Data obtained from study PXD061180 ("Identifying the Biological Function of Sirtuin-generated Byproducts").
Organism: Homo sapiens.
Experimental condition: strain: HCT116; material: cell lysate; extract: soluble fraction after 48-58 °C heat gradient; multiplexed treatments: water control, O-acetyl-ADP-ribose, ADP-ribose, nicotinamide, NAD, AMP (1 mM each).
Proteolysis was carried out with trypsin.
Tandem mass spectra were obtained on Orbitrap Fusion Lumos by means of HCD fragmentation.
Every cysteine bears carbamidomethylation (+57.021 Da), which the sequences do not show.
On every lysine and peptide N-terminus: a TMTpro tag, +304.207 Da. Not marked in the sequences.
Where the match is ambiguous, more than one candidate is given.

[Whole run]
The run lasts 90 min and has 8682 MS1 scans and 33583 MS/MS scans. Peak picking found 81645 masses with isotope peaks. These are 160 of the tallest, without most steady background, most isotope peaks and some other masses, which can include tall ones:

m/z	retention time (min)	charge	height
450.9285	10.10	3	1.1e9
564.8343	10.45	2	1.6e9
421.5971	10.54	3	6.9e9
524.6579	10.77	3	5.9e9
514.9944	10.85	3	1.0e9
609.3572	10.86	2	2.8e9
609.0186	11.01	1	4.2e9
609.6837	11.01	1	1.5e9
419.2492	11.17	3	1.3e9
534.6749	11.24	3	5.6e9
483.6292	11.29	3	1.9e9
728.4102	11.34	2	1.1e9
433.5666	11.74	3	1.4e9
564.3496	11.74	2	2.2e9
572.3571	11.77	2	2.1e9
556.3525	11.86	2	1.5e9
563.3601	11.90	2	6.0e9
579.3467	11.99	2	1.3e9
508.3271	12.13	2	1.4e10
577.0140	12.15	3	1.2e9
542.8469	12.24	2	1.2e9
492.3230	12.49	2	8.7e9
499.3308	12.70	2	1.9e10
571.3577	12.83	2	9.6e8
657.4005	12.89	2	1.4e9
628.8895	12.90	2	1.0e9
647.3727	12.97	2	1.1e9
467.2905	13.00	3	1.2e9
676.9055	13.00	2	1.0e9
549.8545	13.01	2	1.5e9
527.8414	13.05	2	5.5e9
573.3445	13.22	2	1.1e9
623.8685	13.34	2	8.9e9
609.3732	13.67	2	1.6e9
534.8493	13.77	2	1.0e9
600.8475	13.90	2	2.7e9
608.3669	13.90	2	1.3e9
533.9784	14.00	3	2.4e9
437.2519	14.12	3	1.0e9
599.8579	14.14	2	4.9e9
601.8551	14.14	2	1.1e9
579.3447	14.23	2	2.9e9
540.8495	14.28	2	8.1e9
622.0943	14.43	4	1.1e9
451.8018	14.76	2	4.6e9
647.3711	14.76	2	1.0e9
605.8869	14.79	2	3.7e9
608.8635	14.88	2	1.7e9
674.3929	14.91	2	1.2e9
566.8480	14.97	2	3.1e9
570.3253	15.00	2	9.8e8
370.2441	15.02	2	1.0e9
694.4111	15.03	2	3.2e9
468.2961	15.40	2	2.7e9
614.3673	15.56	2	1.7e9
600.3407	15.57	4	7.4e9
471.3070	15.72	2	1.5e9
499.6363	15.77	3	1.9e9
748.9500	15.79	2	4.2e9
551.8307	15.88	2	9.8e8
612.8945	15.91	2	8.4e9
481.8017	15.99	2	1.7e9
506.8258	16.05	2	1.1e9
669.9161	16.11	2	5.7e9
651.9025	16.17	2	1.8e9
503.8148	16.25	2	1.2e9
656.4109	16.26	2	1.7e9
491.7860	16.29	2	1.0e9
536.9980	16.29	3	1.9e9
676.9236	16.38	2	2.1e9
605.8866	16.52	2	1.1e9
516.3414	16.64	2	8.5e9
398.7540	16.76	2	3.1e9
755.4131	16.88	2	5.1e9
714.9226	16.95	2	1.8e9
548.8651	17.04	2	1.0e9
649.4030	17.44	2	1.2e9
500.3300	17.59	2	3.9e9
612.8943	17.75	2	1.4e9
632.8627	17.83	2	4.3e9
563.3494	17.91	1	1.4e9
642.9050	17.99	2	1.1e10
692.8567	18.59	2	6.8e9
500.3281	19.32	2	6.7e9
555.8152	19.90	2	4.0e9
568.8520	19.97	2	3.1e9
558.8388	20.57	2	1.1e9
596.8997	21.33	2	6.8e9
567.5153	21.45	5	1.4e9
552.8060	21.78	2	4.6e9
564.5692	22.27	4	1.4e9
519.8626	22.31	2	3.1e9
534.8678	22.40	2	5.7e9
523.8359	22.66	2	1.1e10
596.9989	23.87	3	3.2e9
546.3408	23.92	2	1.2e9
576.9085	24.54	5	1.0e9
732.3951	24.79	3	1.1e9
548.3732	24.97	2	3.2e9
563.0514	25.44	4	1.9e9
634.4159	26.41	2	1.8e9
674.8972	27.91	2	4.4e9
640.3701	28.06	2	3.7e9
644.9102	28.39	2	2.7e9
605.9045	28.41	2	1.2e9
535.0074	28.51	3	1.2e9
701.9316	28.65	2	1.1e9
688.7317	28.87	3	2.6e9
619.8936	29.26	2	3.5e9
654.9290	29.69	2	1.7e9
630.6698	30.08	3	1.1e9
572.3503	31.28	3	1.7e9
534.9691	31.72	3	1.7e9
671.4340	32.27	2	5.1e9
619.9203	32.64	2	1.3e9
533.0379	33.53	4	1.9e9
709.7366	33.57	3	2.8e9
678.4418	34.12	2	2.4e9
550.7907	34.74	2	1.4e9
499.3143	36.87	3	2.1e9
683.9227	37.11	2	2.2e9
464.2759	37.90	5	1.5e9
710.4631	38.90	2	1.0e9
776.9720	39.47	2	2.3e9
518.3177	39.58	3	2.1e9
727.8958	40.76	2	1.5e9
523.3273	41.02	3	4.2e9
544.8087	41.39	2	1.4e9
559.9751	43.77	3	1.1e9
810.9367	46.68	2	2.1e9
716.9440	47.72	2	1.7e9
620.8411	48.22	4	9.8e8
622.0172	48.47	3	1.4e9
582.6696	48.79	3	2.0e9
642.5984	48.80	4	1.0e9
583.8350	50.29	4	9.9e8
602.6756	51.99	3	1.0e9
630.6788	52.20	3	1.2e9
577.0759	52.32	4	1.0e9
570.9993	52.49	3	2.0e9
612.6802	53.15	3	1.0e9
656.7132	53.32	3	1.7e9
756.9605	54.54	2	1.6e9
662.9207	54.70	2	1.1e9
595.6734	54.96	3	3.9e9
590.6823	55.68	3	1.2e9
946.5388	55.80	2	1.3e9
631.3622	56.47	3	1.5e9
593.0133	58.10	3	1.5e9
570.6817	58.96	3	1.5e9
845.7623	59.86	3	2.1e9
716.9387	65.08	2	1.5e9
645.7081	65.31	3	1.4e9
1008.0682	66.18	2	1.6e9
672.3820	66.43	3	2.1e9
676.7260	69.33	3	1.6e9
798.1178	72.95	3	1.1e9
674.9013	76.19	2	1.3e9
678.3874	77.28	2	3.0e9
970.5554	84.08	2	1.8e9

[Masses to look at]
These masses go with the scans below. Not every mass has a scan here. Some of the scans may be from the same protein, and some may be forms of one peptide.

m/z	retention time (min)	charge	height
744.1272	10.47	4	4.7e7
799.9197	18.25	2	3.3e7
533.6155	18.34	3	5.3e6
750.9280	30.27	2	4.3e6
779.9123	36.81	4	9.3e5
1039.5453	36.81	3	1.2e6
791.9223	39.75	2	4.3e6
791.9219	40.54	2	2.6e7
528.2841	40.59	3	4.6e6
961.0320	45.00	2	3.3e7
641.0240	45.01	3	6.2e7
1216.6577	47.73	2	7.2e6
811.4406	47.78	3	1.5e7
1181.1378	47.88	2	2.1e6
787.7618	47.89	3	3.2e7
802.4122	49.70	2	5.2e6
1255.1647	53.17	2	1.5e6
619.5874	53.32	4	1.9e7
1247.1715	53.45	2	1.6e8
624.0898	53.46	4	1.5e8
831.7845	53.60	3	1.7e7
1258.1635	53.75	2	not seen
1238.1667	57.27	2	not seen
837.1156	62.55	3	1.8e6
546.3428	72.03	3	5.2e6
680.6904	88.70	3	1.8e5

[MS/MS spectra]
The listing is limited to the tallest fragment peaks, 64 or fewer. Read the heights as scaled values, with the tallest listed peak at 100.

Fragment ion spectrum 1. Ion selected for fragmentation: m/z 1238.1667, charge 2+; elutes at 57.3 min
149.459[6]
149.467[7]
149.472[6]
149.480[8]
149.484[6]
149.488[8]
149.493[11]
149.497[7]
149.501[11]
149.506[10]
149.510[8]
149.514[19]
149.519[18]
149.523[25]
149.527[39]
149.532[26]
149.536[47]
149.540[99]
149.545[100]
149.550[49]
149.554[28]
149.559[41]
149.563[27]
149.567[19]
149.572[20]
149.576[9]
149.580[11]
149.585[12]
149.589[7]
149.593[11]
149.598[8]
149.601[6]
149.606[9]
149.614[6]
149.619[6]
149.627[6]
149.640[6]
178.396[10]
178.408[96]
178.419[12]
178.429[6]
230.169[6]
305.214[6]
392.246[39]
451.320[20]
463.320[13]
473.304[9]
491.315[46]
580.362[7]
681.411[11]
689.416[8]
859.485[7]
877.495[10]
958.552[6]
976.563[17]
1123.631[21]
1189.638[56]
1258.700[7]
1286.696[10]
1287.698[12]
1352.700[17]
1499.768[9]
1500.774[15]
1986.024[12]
Proposed peptide: SVPTSTVFYPSD[Dehydrated]GVATEK [possible]; alternatively SVPTSTVFYPS[Dehydrated]DGVATEK [unlikely]
Positional isomers that this scan does not fully resolve.
Protein: Transketolase (TKT, P29401)
Assigned peaks (best match):
149.459[6] ?
149.467[7] ?
149.472[6] ?
149.480[8] ?
149.484[6] ?
149.488[8] ?
149.493[11] ?
149.497[7] ?
149.501[11] ?
149.506[10] ?
149.510[8] ?
149.514[19] ?
149.519[18] ?
149.523[25] ?
149.527[39] ?
149.532[26] ?
149.536[47] ?
149.540[99] ?
149.545[100] ?
149.550[49] ?
149.554[28] ?
149.559[41] ?
149.563[27] ?
149.567[19] ?
149.572[20] ?
149.576[9] ?
149.580[11] ?
149.585[12] ?
149.589[7] ?
149.593[11] ?
149.598[8] ?
149.601[6] ?
149.606[9] ?
149.614[6] ?
149.619[6] ?
149.627[6] ?
149.640[6] ?
178.396[10] ?
178.408[96] ?
178.419[12] ?
178.429[6] ?
230.169[6] ?
305.214[6] whole tag
392.246[39] b1
451.320[20] y1
463.320[13] a2
473.304[9] b2-H2O
491.315[46] b2
580.362[7] y2
681.411[11] y3
689.416[8] b4
859.485[7] b6-H2O
877.495[10] b6
958.552[6] b7-H2O
976.563[17] b7
1123.631[21] b8
1189.638[56] y9
1258.700[7] a9
1286.696[10] b9
1287.698[12] b9+i
1352.700[17] y10
1499.768[9] y11
1500.774[15] y11+i
1986.024[12] ?

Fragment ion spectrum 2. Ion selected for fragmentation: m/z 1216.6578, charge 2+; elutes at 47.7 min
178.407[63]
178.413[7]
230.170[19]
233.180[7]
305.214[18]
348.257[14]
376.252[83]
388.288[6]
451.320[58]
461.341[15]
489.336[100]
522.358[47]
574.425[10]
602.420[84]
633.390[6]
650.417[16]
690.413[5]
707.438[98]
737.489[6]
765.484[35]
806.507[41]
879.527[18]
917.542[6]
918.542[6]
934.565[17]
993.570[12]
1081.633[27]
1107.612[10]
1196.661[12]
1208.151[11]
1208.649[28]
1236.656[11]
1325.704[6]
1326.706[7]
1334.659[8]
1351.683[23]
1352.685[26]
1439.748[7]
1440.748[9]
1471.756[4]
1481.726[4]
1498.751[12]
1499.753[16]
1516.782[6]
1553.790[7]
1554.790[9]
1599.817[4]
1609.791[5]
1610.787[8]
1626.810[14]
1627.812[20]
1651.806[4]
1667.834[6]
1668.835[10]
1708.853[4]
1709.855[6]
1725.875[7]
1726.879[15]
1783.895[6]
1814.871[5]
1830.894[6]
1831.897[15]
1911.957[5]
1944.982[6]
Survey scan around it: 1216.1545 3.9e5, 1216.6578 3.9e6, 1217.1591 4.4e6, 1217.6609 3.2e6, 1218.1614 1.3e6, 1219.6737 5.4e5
Proposed peptide: AIIYNNNEDFQVGQAK [confident]
Protein: Transketolase (TKT, P29401)
Assigned peaks:
178.407[63] ?
178.413[7] ?
230.170[19] ?
233.180[7] ?
305.214[18] whole tag
348.257[14] a1
376.252[83] b1
388.288[6] ?
451.320[58] y1
461.341[15] a2
489.336[100] b2
522.358[47] y2
574.425[10] a3
602.420[84] b3
633.390[6] y3-NH3
650.417[16] y3
690.413[5] y4-NH3
707.438[98] y4
737.489[6] a4
765.484[35] b4
806.507[41] y5
879.527[18] b5
917.542[6] y6-NH3
918.542[6] y6-NH3+i
934.565[17] y6
993.570[12] b6
1081.633[27] y7
1107.612[10] b7
1196.661[12] y8
1208.151[11] p-NH3^2
1208.649[28] p-NH3^2+i
1236.656[11] b8
1325.704[6] y9
1326.706[7] y9+i
1334.659[8] b9-NH3
1351.683[23] b9
1352.685[26] b9+i
1439.748[7] y10
1440.748[9] y10+i
1471.756[4] ?
1481.726[4] b10-NH3
1498.751[12] b10
1499.753[16] b10+i
1516.782[6] ?
1553.790[7] y11
1554.790[9] y11+i
1599.817[4] ?
1609.791[5] b11-NH3
1610.787[8] b11-NH3+i
1626.810[14] b11
1627.812[20] b11+i
1651.806[4] ?
1667.834[6] y12
1668.835[10] y12+i
1708.853[4] b12-NH3
1709.855[6] b12-NH3+i
1725.875[7] b12
1726.879[15] ?
1783.895[6] ?
1814.871[5] ?
1830.894[6] y13
1831.897[15] ?
1911.957[5] ?
1944.982[6] ?

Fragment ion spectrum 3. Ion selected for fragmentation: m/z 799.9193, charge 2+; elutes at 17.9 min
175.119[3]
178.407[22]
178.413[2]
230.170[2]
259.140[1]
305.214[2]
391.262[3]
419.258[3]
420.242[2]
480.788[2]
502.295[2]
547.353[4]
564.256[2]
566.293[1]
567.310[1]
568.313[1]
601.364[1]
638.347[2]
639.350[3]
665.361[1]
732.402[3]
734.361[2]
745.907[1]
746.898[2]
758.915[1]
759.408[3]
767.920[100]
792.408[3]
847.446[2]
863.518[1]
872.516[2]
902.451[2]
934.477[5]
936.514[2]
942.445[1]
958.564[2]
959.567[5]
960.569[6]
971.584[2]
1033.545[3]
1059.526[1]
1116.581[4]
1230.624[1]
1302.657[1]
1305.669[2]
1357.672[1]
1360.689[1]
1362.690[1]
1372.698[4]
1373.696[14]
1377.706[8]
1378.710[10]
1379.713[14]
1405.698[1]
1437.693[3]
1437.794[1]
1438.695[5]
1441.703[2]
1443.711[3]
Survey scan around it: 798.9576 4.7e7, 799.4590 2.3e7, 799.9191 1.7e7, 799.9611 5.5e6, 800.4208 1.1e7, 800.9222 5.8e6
Proposed peptide: NM[Oxidation]VSIAVGCATR [probable]
Protein: Transketolase (TKT, P29401)
Assigned peaks:
175.119[3] y1
178.407[22] ?
178.413[2] ?
230.170[2] ?
259.140[1] y2-NH3
305.214[2] whole tag
391.262[3] a1
419.258[3] b1
420.242[2] ?
480.788[2] ?
502.295[2] b2-CH4SO
547.353[4] ?
564.256[2] y5
566.293[1] b2
567.310[1] ?
568.313[1] ?
601.364[1] b3-CH4SO
638.347[2] ?
639.350[3] ?
665.361[1] b3
732.402[3] ?
734.361[2] y7
745.907[1] ?
746.898[2] ?
758.915[1] ?
759.408[3] ?
767.920[100] p-CH4SO^2
792.408[3] ?
847.446[2] y8
863.518[1] ?
872.516[2] b6-CH4SO
902.451[2] ?
934.477[5] y9
936.514[2] b6
942.445[1] ?
958.564[2] ?
959.567[5] ?
960.569[6] ?
971.584[2] b7-CH4SO
1033.545[3] y10
1059.526[1] ?
1116.581[4] y11-CH4SO
1230.624[1] ?
1302.657[1] ?
1305.669[2] b10-H2O
1357.672[1] ?
1360.689[1] ?
1362.690[1] ?
1372.698[4] ?
1373.696[14] ?
1377.706[8] ?
1378.710[10] ?
1379.713[14] ?
1405.698[1] ?
1437.693[3] ?
1437.794[1] ?
1438.695[5] ?
1441.703[2] ?
1443.711[3] ?

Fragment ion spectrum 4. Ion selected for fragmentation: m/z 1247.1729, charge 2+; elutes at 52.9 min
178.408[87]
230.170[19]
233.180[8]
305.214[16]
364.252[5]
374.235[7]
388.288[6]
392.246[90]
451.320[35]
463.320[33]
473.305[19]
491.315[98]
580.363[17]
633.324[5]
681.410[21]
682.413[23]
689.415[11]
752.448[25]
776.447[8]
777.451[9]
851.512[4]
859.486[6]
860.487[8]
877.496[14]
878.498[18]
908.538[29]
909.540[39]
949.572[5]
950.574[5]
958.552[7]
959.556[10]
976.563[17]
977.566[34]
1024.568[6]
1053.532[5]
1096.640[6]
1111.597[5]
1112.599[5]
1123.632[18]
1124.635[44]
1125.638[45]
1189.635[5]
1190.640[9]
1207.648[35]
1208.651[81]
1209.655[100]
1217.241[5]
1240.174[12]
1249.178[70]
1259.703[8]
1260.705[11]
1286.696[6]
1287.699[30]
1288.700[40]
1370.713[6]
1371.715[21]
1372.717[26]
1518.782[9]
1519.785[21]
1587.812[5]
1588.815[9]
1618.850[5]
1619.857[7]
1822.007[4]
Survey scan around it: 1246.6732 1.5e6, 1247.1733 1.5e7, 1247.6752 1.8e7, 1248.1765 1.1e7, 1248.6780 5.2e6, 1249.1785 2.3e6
Proposed peptide: SVPTSTVFYPSDGVATEK [confident]
Protein: Transketolase (TKT, P29401)
Assigned peaks:
178.408[87] ?
230.170[19] ?
233.180[8] ?
305.214[16] whole tag
364.252[5] a1
374.235[7] ?
388.288[6] ?
392.246[90] b1
451.320[35] y1
463.320[33] a2
473.305[19] b2-H2O
491.315[98] b2
580.363[17] y2
633.324[5] int PTSTVF
681.410[21] y3
682.413[23] ?
689.415[11] b4
752.448[25] y4
776.447[8] b5
777.451[9] ?
851.512[4] y5
859.486[6] b6-H2O
860.487[8] ?
877.496[14] b6
878.498[18] ?
908.538[29] y6
909.540[39] ?
949.572[5] ?
950.574[5] ?
958.552[7] b7-H2O
959.556[10] ?
976.563[17] b7
977.566[34] ?
1024.568[6] ?
1053.532[5] ?
1096.640[6] ?
1111.597[5] ?
1112.599[5] ?
1123.632[18] b8
1124.635[44] ?
1125.638[45] ?
1189.635[5] y9-H2O
1190.640[9] ?
1207.648[35] y9
1208.651[81] ?
1209.655[100] ?
1217.241[5] ?
1240.174[12] ?
1249.178[70] ?
1259.703[8] ?
1260.705[11] ?
1286.696[6] b9
1287.699[30] ?
1288.700[40] ?
1370.713[6] y10
1371.715[21] ?
1372.717[26] ?
1518.782[9] ?
1519.785[21] ?
1587.812[5] ?
1588.815[9] ?
1618.850[5] ?
1619.857[7] ?
1822.007[4] ?

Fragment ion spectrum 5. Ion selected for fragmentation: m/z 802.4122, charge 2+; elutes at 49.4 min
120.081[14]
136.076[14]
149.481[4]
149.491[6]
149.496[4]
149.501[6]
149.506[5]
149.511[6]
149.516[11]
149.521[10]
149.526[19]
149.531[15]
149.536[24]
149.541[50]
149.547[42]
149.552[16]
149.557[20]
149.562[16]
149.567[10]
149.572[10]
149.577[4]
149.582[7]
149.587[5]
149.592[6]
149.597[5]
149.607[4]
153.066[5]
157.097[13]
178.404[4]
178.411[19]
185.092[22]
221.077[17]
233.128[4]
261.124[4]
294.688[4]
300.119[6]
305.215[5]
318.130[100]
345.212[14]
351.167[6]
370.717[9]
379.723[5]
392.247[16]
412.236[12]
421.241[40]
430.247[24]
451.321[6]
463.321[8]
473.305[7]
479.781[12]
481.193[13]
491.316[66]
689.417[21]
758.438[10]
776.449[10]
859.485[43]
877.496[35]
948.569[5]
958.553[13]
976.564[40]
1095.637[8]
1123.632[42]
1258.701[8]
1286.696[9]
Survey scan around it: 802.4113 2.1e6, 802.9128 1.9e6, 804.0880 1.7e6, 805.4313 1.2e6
Against scan 4, the neutral mass is about 889.52 Da lighter. Shared peaks include that scan's b1, b2, b4, b5, b6, b7, b8 and b9. Moved by the same mass: that scan's y9 to 318.130 (y3 here), y10 to 481.193 (y4 here).
Proposed peptide: SVPTSTVFYPSD [confident]
Protein: Transketolase (TKT, P29401)
Assigned peaks:
120.081[14] Imm-F
136.076[14] Imm-Y
149.481[4] ?
149.491[6] ?
149.496[4] ?
149.501[6] ?
149.506[5] ?
149.511[6] ?
149.516[11] ?
149.521[10] ?
149.526[19] ?
149.531[15] ?
149.536[24] ?
149.541[50] ?
149.547[42] ?
149.552[16] ?
149.557[20] ?
149.562[16] ?
149.567[10] ?
149.572[10] ?
149.577[4] ?
149.582[7] ?
149.587[5] ?
149.592[6] ?
149.597[5] ?
149.607[4] ?
153.066[5] ?
157.097[13] int PS-CO
178.404[4] ?
178.411[19] ?
185.092[22] int PS
221.077[17] y2
233.128[4] int YP-CO
261.124[4] int YP
294.688[4] ?
300.119[6] y3-H2O
305.215[5] whole tag
318.130[100] y3
345.212[14] ?
351.167[6] ?
370.717[9] ?
379.723[5] ?
392.247[16] b1
412.236[12] ?
421.241[40] ?
430.247[24] ?
451.321[6] ?
463.321[8] a2
473.305[7] b2-H2O
479.781[12] ?
481.193[13] y4
491.316[66] b2
689.417[21] b4
758.438[10] b5-H2O
776.449[10] b5
859.485[43] b6-H2O
877.496[35] b6
948.569[5] a7
958.553[13] b7-H2O
976.564[40] b7
1095.637[8] a8
1123.632[42] b8
1258.701[8] a9
1286.696[9] b9

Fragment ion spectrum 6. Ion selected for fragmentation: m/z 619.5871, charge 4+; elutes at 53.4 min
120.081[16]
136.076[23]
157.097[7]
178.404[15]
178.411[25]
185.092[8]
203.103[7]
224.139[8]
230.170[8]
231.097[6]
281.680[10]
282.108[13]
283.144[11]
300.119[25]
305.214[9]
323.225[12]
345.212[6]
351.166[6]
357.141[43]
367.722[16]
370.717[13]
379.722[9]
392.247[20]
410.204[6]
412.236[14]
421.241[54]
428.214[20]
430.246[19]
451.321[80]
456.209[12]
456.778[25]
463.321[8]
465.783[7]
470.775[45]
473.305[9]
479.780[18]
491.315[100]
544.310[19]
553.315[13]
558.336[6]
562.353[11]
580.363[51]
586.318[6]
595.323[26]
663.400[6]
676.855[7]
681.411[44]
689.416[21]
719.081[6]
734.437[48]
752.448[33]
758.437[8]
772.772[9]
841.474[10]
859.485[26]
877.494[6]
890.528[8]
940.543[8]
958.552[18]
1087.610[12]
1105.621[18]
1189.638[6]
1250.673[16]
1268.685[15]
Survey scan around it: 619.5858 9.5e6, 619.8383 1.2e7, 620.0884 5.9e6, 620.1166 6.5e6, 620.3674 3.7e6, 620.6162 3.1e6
Proposed peptide: no reliable match

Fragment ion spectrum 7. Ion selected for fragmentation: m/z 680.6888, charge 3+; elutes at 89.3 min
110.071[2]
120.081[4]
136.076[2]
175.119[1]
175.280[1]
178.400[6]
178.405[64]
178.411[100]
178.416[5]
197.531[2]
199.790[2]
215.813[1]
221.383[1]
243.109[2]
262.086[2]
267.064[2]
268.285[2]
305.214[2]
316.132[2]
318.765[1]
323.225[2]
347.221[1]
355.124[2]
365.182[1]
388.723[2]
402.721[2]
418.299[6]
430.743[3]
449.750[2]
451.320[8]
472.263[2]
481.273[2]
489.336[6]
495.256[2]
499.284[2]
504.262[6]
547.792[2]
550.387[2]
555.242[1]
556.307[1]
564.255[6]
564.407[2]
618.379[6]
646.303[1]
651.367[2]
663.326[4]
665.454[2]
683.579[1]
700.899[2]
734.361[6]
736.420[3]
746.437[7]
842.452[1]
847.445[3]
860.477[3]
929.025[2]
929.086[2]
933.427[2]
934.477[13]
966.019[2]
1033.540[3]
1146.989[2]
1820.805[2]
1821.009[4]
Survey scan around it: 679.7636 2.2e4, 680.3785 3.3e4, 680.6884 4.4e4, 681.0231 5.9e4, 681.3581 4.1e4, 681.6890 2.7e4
Against scan 3, this peptide measures about 441.22 Da heavier. Recurring here: that scan's y1, y5, y7, y8, y9 and y10. Shifted by that mass: that scan's b1 to 860.477 (b5 here).
Proposed peptide: IAEQNM[Oxidation]VSIAVGCATR [confident]
Protein: Transketolase (TKT, P29401)
Assigned peaks:
110.071[2] ?
120.081[4] ?
136.076[2] ?
175.119[1] y1
175.280[1] ?
178.400[6] ?
178.405[64] ?
178.411[100] ?
178.416[5] ?
197.531[2] ?
199.790[2] ?
215.813[1] ?
221.383[1] ?
243.109[2] ?
262.086[2] ?
267.064[2] ?
268.285[2] ?
305.214[2] whole tag
316.132[2] ?
318.765[1] ?
323.225[2] ?
347.221[1] ?
355.124[2] ?
365.182[1] ?
388.723[2] ?
402.721[2] ?
418.299[6] b1
430.743[3] ?
449.750[2] ?
451.320[8] ?
472.263[2] ?
481.273[2] ?
489.336[6] b2
495.256[2] ?
499.284[2] ?
504.262[6] ?
547.792[2] ?
550.387[2] ?
555.242[1] ?
556.307[1] ?
564.255[6] y5
564.407[2] ?
618.379[6] b3
646.303[1] y6-NH3
651.367[2] ?
663.326[4] y6
665.454[2] ?
683.579[1] ?
700.899[2] ?
734.361[6] y7
736.420[3] ?
746.437[7] b4
842.452[1] ?
847.445[3] y8
860.477[3] b5
929.025[2] ?
929.086[2] ?
933.427[2] ?
934.477[13] y9
966.019[2] ?
1033.540[3] y10
1146.989[2] ?
1820.805[2] ?
1821.009[4] ?

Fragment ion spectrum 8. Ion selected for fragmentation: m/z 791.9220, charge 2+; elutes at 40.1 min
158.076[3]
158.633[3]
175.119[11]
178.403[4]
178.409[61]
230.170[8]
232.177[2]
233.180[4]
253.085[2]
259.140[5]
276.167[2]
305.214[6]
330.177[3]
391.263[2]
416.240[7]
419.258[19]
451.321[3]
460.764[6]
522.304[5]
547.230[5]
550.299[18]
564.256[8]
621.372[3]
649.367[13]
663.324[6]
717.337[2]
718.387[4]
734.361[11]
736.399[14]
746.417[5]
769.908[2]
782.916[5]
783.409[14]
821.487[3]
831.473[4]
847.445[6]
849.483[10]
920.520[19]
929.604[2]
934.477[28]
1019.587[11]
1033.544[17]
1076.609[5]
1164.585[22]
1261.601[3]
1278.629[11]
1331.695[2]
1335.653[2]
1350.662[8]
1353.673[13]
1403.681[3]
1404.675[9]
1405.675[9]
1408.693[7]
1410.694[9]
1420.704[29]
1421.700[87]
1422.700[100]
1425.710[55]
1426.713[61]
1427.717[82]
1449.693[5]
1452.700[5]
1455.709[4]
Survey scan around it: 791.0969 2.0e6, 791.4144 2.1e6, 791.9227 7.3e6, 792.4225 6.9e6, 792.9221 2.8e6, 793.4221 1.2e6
Compared with scan 3, the neutral mass is about 15.99 Da lighter. The peaks in common include scan 3's b1, y1, y5, y7, y8, y9 and y10. Shifted by that mass: scan 3's b2 to 550.299, b3 to 649.367, b6 to 920.520.
Proposed peptide: NMVSIAVGCATR [confident]
Protein: Transketolase (TKT, P29401)
Assigned peaks:
158.076[3] ?
158.633[3] ?
175.119[11] y1
178.403[4] ?
178.409[61] ?
230.170[8] ?
232.177[2] ?
233.180[4] ?
253.085[2] ?
259.140[5] y2-NH3
276.167[2] y2
305.214[6] whole tag
330.177[3] y3-NH3
391.263[2] a1
416.240[7] ?
419.258[19] b1
451.321[3] ?
460.764[6] ?
522.304[5] a2
547.230[5] y5-NH3
550.299[18] b2
564.256[8] y5
621.372[3] a3
649.367[13] b3
663.324[6] y6
717.337[2] y7-NH3
718.387[4] b4-H2O
734.361[11] y7
736.399[14] b4
746.417[5] ?
769.908[2] ?
782.916[5] p-H2O^2
783.409[14] p-NH3^2
821.487[3] a5
831.473[4] b5-H2O
847.445[6] y8
849.483[10] b5
920.520[19] b6
929.604[2] ?
934.477[28] y9
1019.587[11] b7
1033.544[17] y10
1076.609[5] b8
1164.585[22] y11
1261.601[3] ?
1278.629[11] ?
1331.695[2] ?
1335.653[2] ?
1350.662[8] ?
1353.673[13] ?
1403.681[3] ?
1404.675[9] ?
1405.675[9] ?
1408.693[7] ?
1410.694[9] ?
1420.704[29] ?
1421.700[87] ?
1422.700[100] ?
1425.710[55] ?
1426.713[61] ?
1427.717[82] ?
1449.693[5] ?
1452.700[5] ?
1455.709[4] ?

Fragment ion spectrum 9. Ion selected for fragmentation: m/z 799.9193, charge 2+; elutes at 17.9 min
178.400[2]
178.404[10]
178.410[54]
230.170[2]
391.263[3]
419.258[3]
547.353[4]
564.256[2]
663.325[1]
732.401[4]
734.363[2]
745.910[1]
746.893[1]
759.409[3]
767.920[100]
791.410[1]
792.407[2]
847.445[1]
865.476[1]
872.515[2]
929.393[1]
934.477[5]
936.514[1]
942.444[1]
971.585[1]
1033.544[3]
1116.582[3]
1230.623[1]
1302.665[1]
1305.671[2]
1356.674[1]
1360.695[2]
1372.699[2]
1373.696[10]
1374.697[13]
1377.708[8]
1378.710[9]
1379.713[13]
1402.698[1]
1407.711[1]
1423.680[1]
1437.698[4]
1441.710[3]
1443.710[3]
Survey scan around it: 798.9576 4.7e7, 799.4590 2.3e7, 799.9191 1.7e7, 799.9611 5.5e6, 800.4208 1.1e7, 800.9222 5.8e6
The same precursor as scan 3 and at about the same time. Shared peaks include that scan's b1, b6, y5, y7, y8, y9 and y10.
Proposed peptide: NM[Oxidation]VSIAVGCATR [probable]
Protein: Transketolase (TKT, P29401)
Assigned peaks:
178.400[2] ?
178.404[10] ?
178.410[54] ?
230.170[2] ?
391.263[3] a1
419.258[3] b1
547.353[4] ?
564.256[2] y5
663.325[1] y6
732.401[4] ?
734.363[2] y7
745.910[1] ?
746.893[1] ?
759.409[3] ?
767.920[100] p-CH4SO^2
791.410[1] p-NH3^2
792.407[2] ?
847.445[1] y8
865.476[1] b5
872.515[2] b6-CH4SO
929.393[1] ?
934.477[5] y9
936.514[1] b6
942.444[1] ?
971.585[1] b7-CH4SO
1033.544[3] y10
1116.582[3] y11-CH4SO
1230.623[1] ?
1302.665[1] ?
1305.671[2] b10-H2O
1356.674[1] ?
1360.695[2] ?
1372.699[2] ?
1373.696[10] ?
1374.697[13] ?
1377.708[8] ?
1378.710[9] ?
1379.713[13] ?
1402.698[1] ?
1407.711[1] ?
1423.680[1] ?
1437.698[4] ?
1441.710[3] ?
1443.710[3] ?

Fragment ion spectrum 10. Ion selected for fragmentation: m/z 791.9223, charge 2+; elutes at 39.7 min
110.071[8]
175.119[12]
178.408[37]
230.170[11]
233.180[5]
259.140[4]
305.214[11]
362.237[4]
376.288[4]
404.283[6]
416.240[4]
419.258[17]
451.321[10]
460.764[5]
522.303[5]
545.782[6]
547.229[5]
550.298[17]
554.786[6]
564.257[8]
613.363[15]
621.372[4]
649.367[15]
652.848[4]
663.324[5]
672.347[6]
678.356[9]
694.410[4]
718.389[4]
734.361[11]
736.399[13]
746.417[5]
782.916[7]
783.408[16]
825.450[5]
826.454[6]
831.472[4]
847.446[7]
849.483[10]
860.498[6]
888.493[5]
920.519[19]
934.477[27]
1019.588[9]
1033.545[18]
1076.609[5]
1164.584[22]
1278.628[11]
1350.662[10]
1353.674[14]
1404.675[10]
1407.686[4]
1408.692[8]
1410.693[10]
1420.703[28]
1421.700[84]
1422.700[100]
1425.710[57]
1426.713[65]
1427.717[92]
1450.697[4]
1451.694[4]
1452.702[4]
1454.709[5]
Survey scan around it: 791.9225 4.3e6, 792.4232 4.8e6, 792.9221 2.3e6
The same precursor as scan 8 and at about the same time. Recurring here: that scan's y1, y5, y6, y7, y8, y9, y10 and y11.
Proposed peptide: NMVSIAVGCATR [confident]
Protein: Transketolase (TKT, P29401)
Assigned peaks:
110.071[8] ?
175.119[12] y1
178.408[37] ?
230.170[11] ?
233.180[5] ?
259.140[4] y2-NH3
305.214[11] whole tag
362.237[4] ?
376.288[4] ?
404.283[6] ?
416.240[4] ?
419.258[17] b1
451.321[10] ?
460.764[5] ?
522.303[5] a2
545.782[6] ?
547.229[5] y5-NH3
550.298[17] b2
554.786[6] ?
564.257[8] y5
613.363[15] ?
621.372[4] a3
649.367[15] b3
652.848[4] ?
663.324[5] y6
672.347[6] ?
678.356[9] ?
694.410[4] ?
718.389[4] b4-H2O
734.361[11] y7
736.399[13] b4
746.417[5] ?
782.916[7] p-H2O^2
783.408[16] p-NH3^2
825.450[5] ?
826.454[6] ?
831.472[4] b5-H2O
847.446[7] y8
849.483[10] b5
860.498[6] ?
888.493[5] ?
920.519[19] b6
934.477[27] y9
1019.588[9] b7
1033.545[18] y10
1076.609[5] b8
1164.584[22] y11
1278.628[11] ?
1350.662[10] ?
1353.674[14] ?
1404.675[10] ?
1407.686[4] ?
1408.692[8] ?
1410.693[10] ?
1420.703[28] ?
1421.700[84] ?
1422.700[100] ?
1425.710[57] ?
1426.713[65] ?
1427.717[92] ?
1450.697[4] ?
1451.694[4] ?
1452.702[4] ?
1454.709[5] ?

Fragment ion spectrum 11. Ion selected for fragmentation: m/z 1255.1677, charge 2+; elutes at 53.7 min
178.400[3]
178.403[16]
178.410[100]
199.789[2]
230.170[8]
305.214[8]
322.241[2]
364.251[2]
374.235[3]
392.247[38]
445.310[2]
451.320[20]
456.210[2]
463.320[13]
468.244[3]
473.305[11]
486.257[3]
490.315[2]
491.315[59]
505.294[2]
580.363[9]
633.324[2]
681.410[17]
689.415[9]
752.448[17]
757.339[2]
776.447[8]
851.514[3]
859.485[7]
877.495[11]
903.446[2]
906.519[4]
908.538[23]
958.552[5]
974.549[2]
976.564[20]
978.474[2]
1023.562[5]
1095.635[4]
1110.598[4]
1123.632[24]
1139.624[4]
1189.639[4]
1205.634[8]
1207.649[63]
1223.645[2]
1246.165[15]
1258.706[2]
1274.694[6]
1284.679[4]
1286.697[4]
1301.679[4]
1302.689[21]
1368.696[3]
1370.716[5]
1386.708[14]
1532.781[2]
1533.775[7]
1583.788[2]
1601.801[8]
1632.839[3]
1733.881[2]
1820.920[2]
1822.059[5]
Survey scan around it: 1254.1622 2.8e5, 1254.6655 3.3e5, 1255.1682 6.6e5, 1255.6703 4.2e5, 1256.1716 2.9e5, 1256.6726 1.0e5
Proposed peptide: no peptide assigned

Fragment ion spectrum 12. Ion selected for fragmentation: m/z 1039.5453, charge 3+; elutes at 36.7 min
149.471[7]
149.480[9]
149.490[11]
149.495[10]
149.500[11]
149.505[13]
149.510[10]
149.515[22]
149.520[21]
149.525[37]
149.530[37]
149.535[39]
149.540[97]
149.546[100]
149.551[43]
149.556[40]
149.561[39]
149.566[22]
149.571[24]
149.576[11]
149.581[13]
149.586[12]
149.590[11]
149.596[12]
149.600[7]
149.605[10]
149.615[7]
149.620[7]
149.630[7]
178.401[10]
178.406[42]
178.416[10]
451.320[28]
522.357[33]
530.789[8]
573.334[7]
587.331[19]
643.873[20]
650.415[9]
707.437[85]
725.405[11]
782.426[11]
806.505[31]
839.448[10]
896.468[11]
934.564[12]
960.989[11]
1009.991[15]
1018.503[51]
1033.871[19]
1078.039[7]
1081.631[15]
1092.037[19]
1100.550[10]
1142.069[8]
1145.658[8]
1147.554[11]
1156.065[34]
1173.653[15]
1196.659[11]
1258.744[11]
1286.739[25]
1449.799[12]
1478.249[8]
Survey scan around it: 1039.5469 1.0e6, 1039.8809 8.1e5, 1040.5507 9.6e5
Compared with scan 2, the neutral mass is about 684.31 Da heavier. Shared peaks include that scan's y1, y2, y3, y4, y5, y6, y7 and y8. Moved by the same mass: scan 2's b2 to 1173.653 (b8 here), b3 to 1286.739 (b9 here), b4 to 1449.799 (b10 here).
Proposed peptide: TSRPENAIIYNNNEDFQVGQAK [confident]
Protein: Transketolase (TKT, P29401)
Assigned peaks:
149.471[7] ?
149.480[9] ?
149.490[11] ?
149.495[10] ?
149.500[11] ?
149.505[13] ?
149.510[10] ?
149.515[22] ?
149.520[21] ?
149.525[37] ?
149.530[37] ?
149.535[39] ?
149.540[97] ?
149.546[100] ?
149.551[43] ?
149.556[40] ?
149.561[39] ?
149.566[22] ?
149.571[24] ?
149.576[11] ?
149.581[13] ?
149.586[12] ?
149.590[11] ?
149.596[12] ?
149.600[7] ?
149.605[10] ?
149.615[7] ?
149.620[7] ?
149.630[7] ?
178.401[10] ?
178.406[42] ?
178.416[10] ?
451.320[28] y1
522.357[33] y2
530.789[8] b7^2
573.334[7] ?
587.331[19] b8^2
643.873[20] b9^2
650.415[9] y3
707.437[85] y4
725.405[11] b10^2
782.426[11] b11^2
806.505[31] y5
839.448[10] b12^2
896.468[11] b13^2
934.564[12] y6
960.989[11] b14^2
1009.991[15] b15-NH3^2
1018.503[51] b15^2
1033.871[19] p-NH3^3
1078.039[7] ?
1081.631[15] y7
1092.037[19] b16^2
1100.550[10] ?
1142.069[8] ?
1145.658[8] a8
1147.554[11] b17-NH3^2
1156.065[34] b17^2
1173.653[15] b8
1196.659[11] y8
1258.744[11] a9
1286.739[25] b9
1449.799[12] b10
1478.249[8] ?

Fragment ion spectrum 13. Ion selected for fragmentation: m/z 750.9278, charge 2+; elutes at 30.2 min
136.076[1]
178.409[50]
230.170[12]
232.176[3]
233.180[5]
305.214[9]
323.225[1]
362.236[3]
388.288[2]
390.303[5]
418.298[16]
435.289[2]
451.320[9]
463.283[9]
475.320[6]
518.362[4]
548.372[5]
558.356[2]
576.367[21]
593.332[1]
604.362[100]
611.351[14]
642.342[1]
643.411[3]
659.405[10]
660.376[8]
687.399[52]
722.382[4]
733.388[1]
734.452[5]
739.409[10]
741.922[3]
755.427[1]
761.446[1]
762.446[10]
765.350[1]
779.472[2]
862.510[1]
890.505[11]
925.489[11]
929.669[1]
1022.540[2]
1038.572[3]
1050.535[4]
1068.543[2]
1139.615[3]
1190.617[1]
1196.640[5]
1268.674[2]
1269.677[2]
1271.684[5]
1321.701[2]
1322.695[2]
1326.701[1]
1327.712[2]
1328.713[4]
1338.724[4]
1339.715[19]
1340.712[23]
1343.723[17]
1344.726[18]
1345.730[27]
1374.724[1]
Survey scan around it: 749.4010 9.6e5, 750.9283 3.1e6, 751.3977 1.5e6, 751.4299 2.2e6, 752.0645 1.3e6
Proposed peptide: GTLWQCK [confident]
Protein: tRNA (guanine(6)-N(2))-methyltransferase THUMP3 (THUMPD3, Q9BV44)
Assigned peaks:
136.076[1] ?
178.409[50] ?
230.170[12] ?
232.176[3] ?
233.180[5] ?
305.214[9] whole tag
323.225[1] ?
362.236[3] b1
388.288[2] ?
390.303[5] ?
418.298[16] ?
435.289[2] a2
451.320[9] y1
463.283[9] b2
475.320[6] ?
518.362[4] ?
548.372[5] a3
558.356[2] b3-H2O
576.367[21] b3
593.332[1] ?
604.362[100] ?
611.351[14] y2
642.342[1] ?
643.411[3] ?
659.405[10] ?
660.376[8] ?
687.399[52] ?
722.382[4] y3-NH3
733.388[1] ?
734.452[5] a4
739.409[10] y3
741.922[3] p-H2O^2
755.427[1] ?
761.446[1] ?
762.446[10] b4
765.350[1] ?
779.472[2] ?
862.510[1] a5
890.505[11] b5
925.489[11] y4
929.669[1] ?
1022.540[2] a6
1038.572[3] y5
1050.535[4] b6
1068.543[2] ?
1139.615[3] y6
1190.617[1] ?
1196.640[5] ?
1268.674[2] ?
1269.677[2] ?
1271.684[5] ?
1321.701[2] ?
1322.695[2] ?
1326.701[1] ?
1327.712[2] ?
1328.713[4] ?
1338.724[4] ?
1339.715[19] ?
1340.712[23] ?
1343.723[17] ?
1344.726[18] ?
1345.730[27] ?
1374.724[1] ?

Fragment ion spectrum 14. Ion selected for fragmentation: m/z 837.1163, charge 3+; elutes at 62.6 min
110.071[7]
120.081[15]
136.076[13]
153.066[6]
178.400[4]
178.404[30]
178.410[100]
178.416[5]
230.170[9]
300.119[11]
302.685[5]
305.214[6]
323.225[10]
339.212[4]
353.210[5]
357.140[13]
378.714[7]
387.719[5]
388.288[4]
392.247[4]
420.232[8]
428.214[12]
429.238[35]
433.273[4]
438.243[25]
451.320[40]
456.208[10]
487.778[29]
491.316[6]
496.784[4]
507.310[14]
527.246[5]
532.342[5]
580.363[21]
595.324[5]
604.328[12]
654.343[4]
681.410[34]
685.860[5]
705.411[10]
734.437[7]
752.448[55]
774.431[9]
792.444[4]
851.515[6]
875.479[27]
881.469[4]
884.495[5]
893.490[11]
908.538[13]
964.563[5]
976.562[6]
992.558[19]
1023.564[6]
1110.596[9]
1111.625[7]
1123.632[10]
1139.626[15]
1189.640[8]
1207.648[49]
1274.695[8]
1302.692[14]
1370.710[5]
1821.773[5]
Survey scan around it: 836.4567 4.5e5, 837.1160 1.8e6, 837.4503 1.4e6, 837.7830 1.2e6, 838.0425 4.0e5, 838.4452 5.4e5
Against scan 4, the neutral mass is about 16.00 Da heavier. The peaks in common include scan 4's y1, y2, y3, y4, y5, y6, y9 and y10. Shifted by that mass: that scan's b4 to 705.411, b5 to 792.444, b6 to 893.490, b7 to 992.558, b8 to 1139.626.
Proposed peptide: SVP[Oxidation]TSTVFYPSDGVATEK [likely]
Protein: Transketolase (TKT, P29401), if the peptide is right
Assigned peaks:
110.071[7] ?
120.081[15] Imm-F
136.076[13] Imm-Y
153.066[6] ?
178.400[4] ?
178.404[30] ?
178.410[100] ?
178.416[5] ?
230.170[9] ?
300.119[11] int PSD
302.685[5] ?
305.214[6] whole tag
323.225[10] ?
339.212[4] ?
353.210[5] ?
357.140[13] int PSDG
378.714[7] ?
387.719[5] ?
388.288[4] ?
392.247[4] b1
420.232[8] ?
428.214[12] ?
429.238[35] ?
433.273[4] ?
438.243[25] ?
451.320[40] y1
456.208[10] int PSDGV
487.778[29] ?
491.316[6] b2
496.784[4] ?
507.310[14] ?
527.246[5] int PSDGVA
532.342[5] ?
580.363[21] y2
595.324[5] y9-H2O^2
604.328[12] y9^2
654.343[4] ?
681.410[34] y3
685.860[5] y10^2
705.411[10] b4
734.437[7] y4-H2O
752.448[55] y4
774.431[9] b5-H2O
792.444[4] b5
851.515[6] y5
875.479[27] b6-H2O
881.469[4] ?
884.495[5] ?
893.490[11] b6
908.538[13] y6
964.563[5] a7
976.562[6] ?
992.558[19] b7
1023.564[6] y7
1110.596[9] y8
1111.625[7] a8
1123.632[10] ?
1139.626[15] b8
1189.640[8] y9-H2O
1207.648[49] y9
1274.695[8] a9
1302.692[14] b9
1370.710[5] y10
1821.773[5] ?

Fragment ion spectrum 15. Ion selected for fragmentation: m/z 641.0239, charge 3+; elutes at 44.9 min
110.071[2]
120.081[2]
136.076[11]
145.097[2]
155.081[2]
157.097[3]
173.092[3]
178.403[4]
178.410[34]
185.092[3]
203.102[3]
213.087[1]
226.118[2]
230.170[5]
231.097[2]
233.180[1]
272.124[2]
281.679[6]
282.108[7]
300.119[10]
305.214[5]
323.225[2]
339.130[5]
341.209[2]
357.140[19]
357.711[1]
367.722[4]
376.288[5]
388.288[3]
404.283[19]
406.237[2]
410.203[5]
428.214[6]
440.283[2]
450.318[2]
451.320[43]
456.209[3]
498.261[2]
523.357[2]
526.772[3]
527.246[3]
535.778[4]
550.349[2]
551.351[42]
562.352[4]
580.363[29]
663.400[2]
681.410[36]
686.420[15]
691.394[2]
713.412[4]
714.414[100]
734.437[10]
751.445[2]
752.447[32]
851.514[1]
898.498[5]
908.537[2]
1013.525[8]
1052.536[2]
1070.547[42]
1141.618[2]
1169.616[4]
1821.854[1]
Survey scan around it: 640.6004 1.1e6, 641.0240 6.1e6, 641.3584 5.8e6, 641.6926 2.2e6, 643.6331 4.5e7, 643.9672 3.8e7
Against scan 4, the neutral mass is about 572.28 Da lighter. The peaks in common include that scan's y1, y2, y3, y4, y5 and y6. Shifted by that mass: scan 4's b7 to 404.283 (b1 here), b8 to 551.351 (b2 here), b9 to 714.414 (b3 here).
Proposed peptide: VFYPSDGVATEK [confident]
Protein: Transketolase (TKT, P29401)
Assigned peaks:
110.071[2] ?
120.081[2] Imm-F
136.076[11] Imm-Y
145.097[2] int AT-CO
155.081[2] int AT-H2O
157.097[3] int GV
173.092[3] int AT
178.403[4] ?
178.410[34] ?
185.092[3] int PS
203.102[3] int TE-CO
213.087[1] int TE-H2O
226.118[2] ?
230.170[5] ?
231.097[2] int TE
233.180[1] ?
272.124[2] int DGV
281.679[6] y2-H2O^2
282.108[7] int PSD-H2O
300.119[10] int PSD
305.214[5] whole tag
323.225[2] ?
339.130[5] ?
341.209[2] y3^2
357.140[19] int PSDG
357.711[1] ?
367.722[4] y4-H2O^2
376.288[5] a1
388.288[3] ?
404.283[19] b1
406.237[2] ?
410.203[5] ?
428.214[6] ?
440.283[2] ?
450.318[2] ?
451.320[43] y1
456.209[3] int PSDGV
498.261[2] ?
523.357[2] a2
526.772[3] ?
527.246[3] int PSDGVA
535.778[4] ?
550.349[2] ?
551.351[42] b2
562.352[4] y2-H2O
580.363[29] y2
663.400[2] y3-H2O
681.410[36] y3
686.420[15] a3
691.394[2] ?
713.412[4] ?
714.414[100] b3
734.437[10] y4-H2O
751.445[2] ?
752.447[32] y4
851.514[1] y5
898.498[5] b5
908.537[2] y6
1013.525[8] b6
1052.536[2] b7-H2O
1070.547[42] b7
1141.618[2] a8
1169.616[4] b8
1821.854[1] ?

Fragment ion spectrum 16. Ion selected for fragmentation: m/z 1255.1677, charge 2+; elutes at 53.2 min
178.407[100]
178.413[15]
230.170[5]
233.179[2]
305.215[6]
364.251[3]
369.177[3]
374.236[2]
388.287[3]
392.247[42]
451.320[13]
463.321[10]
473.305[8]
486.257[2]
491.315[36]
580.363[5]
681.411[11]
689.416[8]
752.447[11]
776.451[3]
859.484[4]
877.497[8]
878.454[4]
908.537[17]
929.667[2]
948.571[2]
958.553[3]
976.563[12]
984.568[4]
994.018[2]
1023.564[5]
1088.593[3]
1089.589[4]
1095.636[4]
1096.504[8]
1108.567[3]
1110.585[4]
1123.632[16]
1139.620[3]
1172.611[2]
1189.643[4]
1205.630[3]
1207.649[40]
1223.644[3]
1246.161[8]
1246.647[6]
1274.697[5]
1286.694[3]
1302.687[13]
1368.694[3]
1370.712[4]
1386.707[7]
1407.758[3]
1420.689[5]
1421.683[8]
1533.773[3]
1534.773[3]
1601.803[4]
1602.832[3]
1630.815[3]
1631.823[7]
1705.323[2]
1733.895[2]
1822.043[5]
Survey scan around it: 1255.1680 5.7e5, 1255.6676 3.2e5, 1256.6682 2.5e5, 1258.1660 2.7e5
Proposed peptide: no confident match

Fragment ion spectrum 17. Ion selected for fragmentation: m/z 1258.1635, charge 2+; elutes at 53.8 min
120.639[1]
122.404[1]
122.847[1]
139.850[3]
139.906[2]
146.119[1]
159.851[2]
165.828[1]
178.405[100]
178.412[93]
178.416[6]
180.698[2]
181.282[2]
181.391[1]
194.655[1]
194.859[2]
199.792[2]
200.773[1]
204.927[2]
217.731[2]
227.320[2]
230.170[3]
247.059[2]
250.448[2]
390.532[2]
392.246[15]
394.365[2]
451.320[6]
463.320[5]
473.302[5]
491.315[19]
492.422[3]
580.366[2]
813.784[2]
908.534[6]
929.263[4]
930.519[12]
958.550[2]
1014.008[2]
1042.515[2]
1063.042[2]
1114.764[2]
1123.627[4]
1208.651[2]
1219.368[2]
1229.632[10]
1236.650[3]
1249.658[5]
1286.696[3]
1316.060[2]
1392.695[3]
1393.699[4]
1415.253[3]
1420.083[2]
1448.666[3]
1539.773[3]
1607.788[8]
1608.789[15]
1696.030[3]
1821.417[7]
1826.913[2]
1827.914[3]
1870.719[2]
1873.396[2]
Against scan 4, the neutral mass is about 21.98 Da heavier. Shared peaks include that scan's b1, b2, b8, b9, y1, y2 and y6. Moved by the same mass: that scan's y9 to 1229.632, y10 to 1392.695.
Proposed peptide: SVPTSTVFYPSDGVATEK and a sodium ion in place of a proton (+21.982 Da), position not fixed by the fragments [probable]
Protein: Transketolase (TKT, P29401)
Assigned peaks:
120.639[1] ?
122.404[1] ?
122.847[1] ?
139.850[3] ?
139.906[2] ?
146.119[1] ?
159.851[2] ?
165.828[1] ?
178.405[100] ?
178.412[93] ?
178.416[6] ?
180.698[2] ?
181.282[2] ?
181.391[1] ?
194.655[1] ?
194.859[2] ?
199.792[2] ?
200.773[1] ?
204.927[2] ?
217.731[2] ?
227.320[2] ?
230.170[3] ?
247.059[2] ?
250.448[2] ?
390.532[2] ?
392.246[15] b1
394.365[2] ?
451.320[6] y1
463.320[5] a2
473.302[5] b2-H2O
491.315[19] b2
492.422[3] ?
580.366[2] y2
813.784[2] ?
908.534[6] y6
929.263[4] ?
930.519[12] ?
958.550[2] b7-H2O
1014.008[2] ?
1042.515[2] ?
1063.042[2] ?
1114.764[2] ?
1123.627[4] b8
1208.651[2] ?
1219.368[2] ?
1229.632[10] y9
1236.650[3] ?
1249.658[5] p-NH3^2
1286.696[3] b9
1316.060[2] ?
1392.695[3] y10
1393.699[4] y10+i
1415.253[3] ?
1420.083[2] ?
1448.666[3] ?
1539.773[3] y11
1607.788[8] b12
1608.789[15] b12+i
1696.030[3] ?
1821.417[7] ?
1826.913[2] y14
1827.914[3] y14+i
1870.719[2] ?
1873.396[2] ?

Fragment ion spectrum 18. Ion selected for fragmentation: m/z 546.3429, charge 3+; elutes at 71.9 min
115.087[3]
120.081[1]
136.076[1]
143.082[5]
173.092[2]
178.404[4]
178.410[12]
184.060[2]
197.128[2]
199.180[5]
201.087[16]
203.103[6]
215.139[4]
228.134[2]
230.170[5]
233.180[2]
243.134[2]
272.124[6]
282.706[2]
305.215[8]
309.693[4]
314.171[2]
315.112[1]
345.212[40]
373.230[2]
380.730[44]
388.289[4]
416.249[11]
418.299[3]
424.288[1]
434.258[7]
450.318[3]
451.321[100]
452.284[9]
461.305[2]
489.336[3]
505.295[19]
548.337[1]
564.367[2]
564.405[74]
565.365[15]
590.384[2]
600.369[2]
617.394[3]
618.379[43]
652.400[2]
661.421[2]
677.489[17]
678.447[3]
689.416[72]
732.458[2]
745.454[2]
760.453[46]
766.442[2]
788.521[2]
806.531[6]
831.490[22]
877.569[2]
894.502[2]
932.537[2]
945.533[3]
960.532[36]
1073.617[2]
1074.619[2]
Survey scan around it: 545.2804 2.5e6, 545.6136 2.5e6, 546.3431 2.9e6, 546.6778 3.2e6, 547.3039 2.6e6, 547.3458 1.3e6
Proposed peptide: EALAAAELLK [confident]
Protein: Transketolase (TKT, P29401)
Assigned peaks:
115.087[3] int AA-CO
120.081[1] ?
136.076[1] ?
143.082[5] int AA
173.092[2] int AE-CO
178.404[4] ?
178.410[12] ?
184.060[2] ?
197.128[2] ?
199.180[5] ?
201.087[16] int AE
203.103[6] ?
215.139[4] int EL-CO
228.134[2] ?
230.170[5] ?
233.180[2] ?
243.134[2] int EL
272.124[6] int AAE
282.706[2] y2^2
305.215[8] whole tag
309.693[4] ?
314.171[2] int AEL
315.112[1] ?
345.212[40] ?
373.230[2] ?
380.730[44] ?
388.289[4] ?
416.249[11] ?
418.299[3] ?
424.288[1] ?
434.258[7] b1
450.318[3] ?
451.321[100] y1
452.284[9] ?
461.305[2] ?
489.336[3] ?
505.295[19] b2
548.337[1] ?
564.367[2] ?
564.405[74] y2
565.365[15] ?
590.384[2] a3
600.369[2] b3-H2O
617.394[3] ?
618.379[43] b3
652.400[2] ?
661.421[2] a4
677.489[17] y3
678.447[3] ?
689.416[72] b4
732.458[2] a5
745.454[2] ?
760.453[46] b5
766.442[2] ?
788.521[2] y4-H2O
806.531[6] y4
831.490[22] b6
877.569[2] y5
894.502[2] ?
932.537[2] a7
945.533[3] ?
960.532[36] b7
1073.617[2] b8
1074.619[2] b8+i

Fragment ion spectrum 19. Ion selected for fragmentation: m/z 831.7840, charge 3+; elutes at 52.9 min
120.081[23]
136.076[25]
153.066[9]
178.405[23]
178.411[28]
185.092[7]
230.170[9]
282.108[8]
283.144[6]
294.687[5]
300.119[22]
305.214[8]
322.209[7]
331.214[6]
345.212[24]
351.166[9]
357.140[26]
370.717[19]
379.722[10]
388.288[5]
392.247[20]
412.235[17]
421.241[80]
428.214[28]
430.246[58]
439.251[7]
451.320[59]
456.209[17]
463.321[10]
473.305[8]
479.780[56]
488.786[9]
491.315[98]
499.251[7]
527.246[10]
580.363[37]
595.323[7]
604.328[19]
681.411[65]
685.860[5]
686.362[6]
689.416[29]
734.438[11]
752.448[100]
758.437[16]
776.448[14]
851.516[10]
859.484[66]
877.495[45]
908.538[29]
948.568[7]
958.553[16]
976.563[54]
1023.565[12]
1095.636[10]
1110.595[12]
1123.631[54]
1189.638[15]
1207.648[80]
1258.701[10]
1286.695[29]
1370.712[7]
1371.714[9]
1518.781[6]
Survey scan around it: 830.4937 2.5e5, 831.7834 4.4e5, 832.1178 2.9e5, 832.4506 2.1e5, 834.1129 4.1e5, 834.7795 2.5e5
The same neutral mass as scan 4, at another charge and at about the same time. The peaks in common include scan 4's y1, y2, y3, y4, y5, y6, y9 and y10.
Proposed peptide: SVPTSTVFYPSDGVATEK [confident]
Protein: Transketolase (TKT, P29401)
Assigned peaks:
120.081[23] Imm-F
136.076[25] Imm-Y
153.066[9] ?
178.405[23] ?
178.411[28] ?
185.092[7] int PS
230.170[9] ?
282.108[8] int PSD-H2O
283.144[6] ?
294.687[5] ?
300.119[22] int PSD
305.214[8] whole tag
322.209[7] ?
331.214[6] ?
345.212[24] ?
351.166[9] ?
357.140[26] int PSDG
370.717[19] ?
379.722[10] ?
388.288[5] ?
392.247[20] b1
412.235[17] ?
421.241[80] ?
428.214[28] ?
430.246[58] ?
439.251[7] ?
451.320[59] y1
456.209[17] int PSDGV
463.321[10] a2
473.305[8] b2-H2O
479.780[56] ?
488.786[9] ?
491.315[98] b2
499.251[7] ?
527.246[10] int PSDGVA
580.363[37] y2
595.323[7] y9-H2O^2
604.328[19] y9^2
681.411[65] y3
685.860[5] y10^2
686.362[6] y10^2+i
689.416[29] b4
734.438[11] y4-H2O
752.448[100] y4
758.437[16] b5-H2O
776.448[14] b5
851.516[10] y5
859.484[66] b6-H2O
877.495[45] b6
908.538[29] y6
948.568[7] a7
958.553[16] b7-H2O
976.563[54] b7
1023.565[12] y7
1095.636[10] a8
1110.595[12] y8
1123.631[54] b8
1189.638[15] y9-H2O
1207.648[80] y9
1258.701[10] a9
1286.695[29] b9
1370.712[7] y10
1371.714[9] y10+i
1518.781[6] ?

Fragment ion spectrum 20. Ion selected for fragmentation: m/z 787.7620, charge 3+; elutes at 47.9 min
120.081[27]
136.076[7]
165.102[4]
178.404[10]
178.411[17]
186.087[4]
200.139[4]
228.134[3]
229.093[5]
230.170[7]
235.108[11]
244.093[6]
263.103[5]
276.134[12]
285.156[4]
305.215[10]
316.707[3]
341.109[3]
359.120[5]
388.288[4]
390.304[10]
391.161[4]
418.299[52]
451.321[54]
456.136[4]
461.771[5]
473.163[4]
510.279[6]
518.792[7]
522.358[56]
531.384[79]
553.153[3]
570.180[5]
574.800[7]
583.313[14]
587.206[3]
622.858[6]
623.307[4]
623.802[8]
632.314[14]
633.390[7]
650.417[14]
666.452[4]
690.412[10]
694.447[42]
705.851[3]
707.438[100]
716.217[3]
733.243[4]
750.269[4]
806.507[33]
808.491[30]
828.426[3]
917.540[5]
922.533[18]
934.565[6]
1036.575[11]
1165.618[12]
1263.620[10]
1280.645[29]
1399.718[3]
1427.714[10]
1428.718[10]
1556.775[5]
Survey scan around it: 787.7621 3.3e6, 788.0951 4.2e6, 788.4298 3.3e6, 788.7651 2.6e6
Relative to scan 2, the neutral mass is about 71.04 Da lighter. Recurring here: that scan's y1, y2, y3, y4, y5 and y6. Shifted by that mass: that scan's b2 to 418.299 (b1 here), b3 to 531.384 (b2 here), b4 to 694.447 (b3 here), b5 to 808.491 (b4 here), b6 to 922.533 (b5 here).
Proposed peptide: IIYNNNEDFQVGQAK [confident]
Protein: Transketolase (TKT, P29401)
Assigned peaks:
120.081[27] Imm-F
136.076[7] Imm-Y
165.102[4] ?
178.404[10] ?
178.411[17] ?
186.087[4] int GQ
200.139[4] int QV-CO
228.134[3] int QV
229.093[5] int NN
230.170[7] ?
235.108[11] int DF-CO
244.093[6] int NE
263.103[5] int DF
276.134[12] int FQ
285.156[4] int QVG
305.215[10] whole tag
316.707[3] ?
341.109[3] int NED-H2O
359.120[5] int NED
388.288[4] ?
390.304[10] a1
391.161[4] int DFQ
418.299[52] b1
451.321[54] y1
456.136[4] ?
461.771[5] ?
473.163[4] int NNED
510.279[6] ?
518.792[7] ?
522.358[56] y2
531.384[79] b2
553.153[3] ?
570.180[5] ?
574.800[7] ?
583.313[14] ?
587.206[3] ?
622.858[6] ?
623.307[4] ?
623.802[8] ?
632.314[14] ?
633.390[7] y3-NH3
650.417[14] y3
666.452[4] a3
690.412[10] y4-NH3
694.447[42] b3
705.851[3] ?
707.438[100] y4
716.217[3] ?
733.243[4] ?
750.269[4] ?
806.507[33] y5
808.491[30] b4
828.426[3] ?
917.540[5] y6-NH3
922.533[18] b5
934.565[6] y6
1036.575[11] b6
1165.618[12] b7
1263.620[10] b8-NH3
1280.645[29] b8
1399.718[3] a9
1427.714[10] b9
1428.718[10] b9+i
1556.775[5] ?

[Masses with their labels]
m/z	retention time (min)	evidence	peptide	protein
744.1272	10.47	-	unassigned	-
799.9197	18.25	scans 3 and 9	NM[Oxidation]VSIAVGCATR	TKT
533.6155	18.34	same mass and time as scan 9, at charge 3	NM[Oxidation]VSIAVGCATR	TKT
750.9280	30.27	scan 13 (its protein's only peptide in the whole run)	GTLWQCK	THUMPD3 (rests on one peptide)
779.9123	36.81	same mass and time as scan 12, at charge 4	TSRPENAIIYNNNEDFQVGQAK	TKT
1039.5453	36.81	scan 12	TSRPENAIIYNNNEDFQVGQAK	TKT
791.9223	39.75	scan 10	NMVSIAVGCATR	TKT
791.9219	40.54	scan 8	NMVSIAVGCATR	TKT
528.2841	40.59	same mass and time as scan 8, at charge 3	NMVSIAVGCATR	TKT
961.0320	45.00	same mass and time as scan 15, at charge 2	VFYPSDGVATEK	TKT
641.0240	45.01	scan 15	VFYPSDGVATEK	TKT
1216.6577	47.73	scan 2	AIIYNNNEDFQVGQAK	TKT
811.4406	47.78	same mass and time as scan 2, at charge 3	AIIYNNNEDFQVGQAK	TKT
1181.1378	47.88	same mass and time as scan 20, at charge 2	IIYNNNEDFQVGQAK	TKT
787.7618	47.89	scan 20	IIYNNNEDFQVGQAK	TKT
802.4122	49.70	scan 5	SVPTSTVFYPSD	TKT
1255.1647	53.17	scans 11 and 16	unassigned	-
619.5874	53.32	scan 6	unassigned	-
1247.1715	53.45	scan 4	SVPTSTVFYPSDGVATEK	TKT
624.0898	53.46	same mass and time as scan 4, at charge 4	SVPTSTVFYPSDGVATEK	TKT
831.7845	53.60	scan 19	SVPTSTVFYPSDGVATEK	TKT
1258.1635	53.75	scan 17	SVPTSTVFYPSDGVATEK and a sodium ion in place of a proton (+21.982 Da), position not fixed by the fragments	TKT
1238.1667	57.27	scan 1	SVPTSTVFYPSD[Dehydrated]GVATEK (site uncertain)	TKT
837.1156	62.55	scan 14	SVP[Oxidation]TSTVFYPSDGVATEK (uncertain)	TKT, if the peptide is right
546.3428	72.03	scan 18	EALAAAELLK	TKT
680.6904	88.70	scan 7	IAEQNM[Oxidation]VSIAVGCATR	TKT

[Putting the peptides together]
- Scans 1, 2, 3, 4, 5, 7, 8, 9, 10, 12, 15, 17, 18, 19 and 20: 9 peptides of Transketolase (TKT, P29401). These scans cover residues 364-379, 439-456, 472-493 and 514-523 of its 623 residues. Scan 14 may belong here too.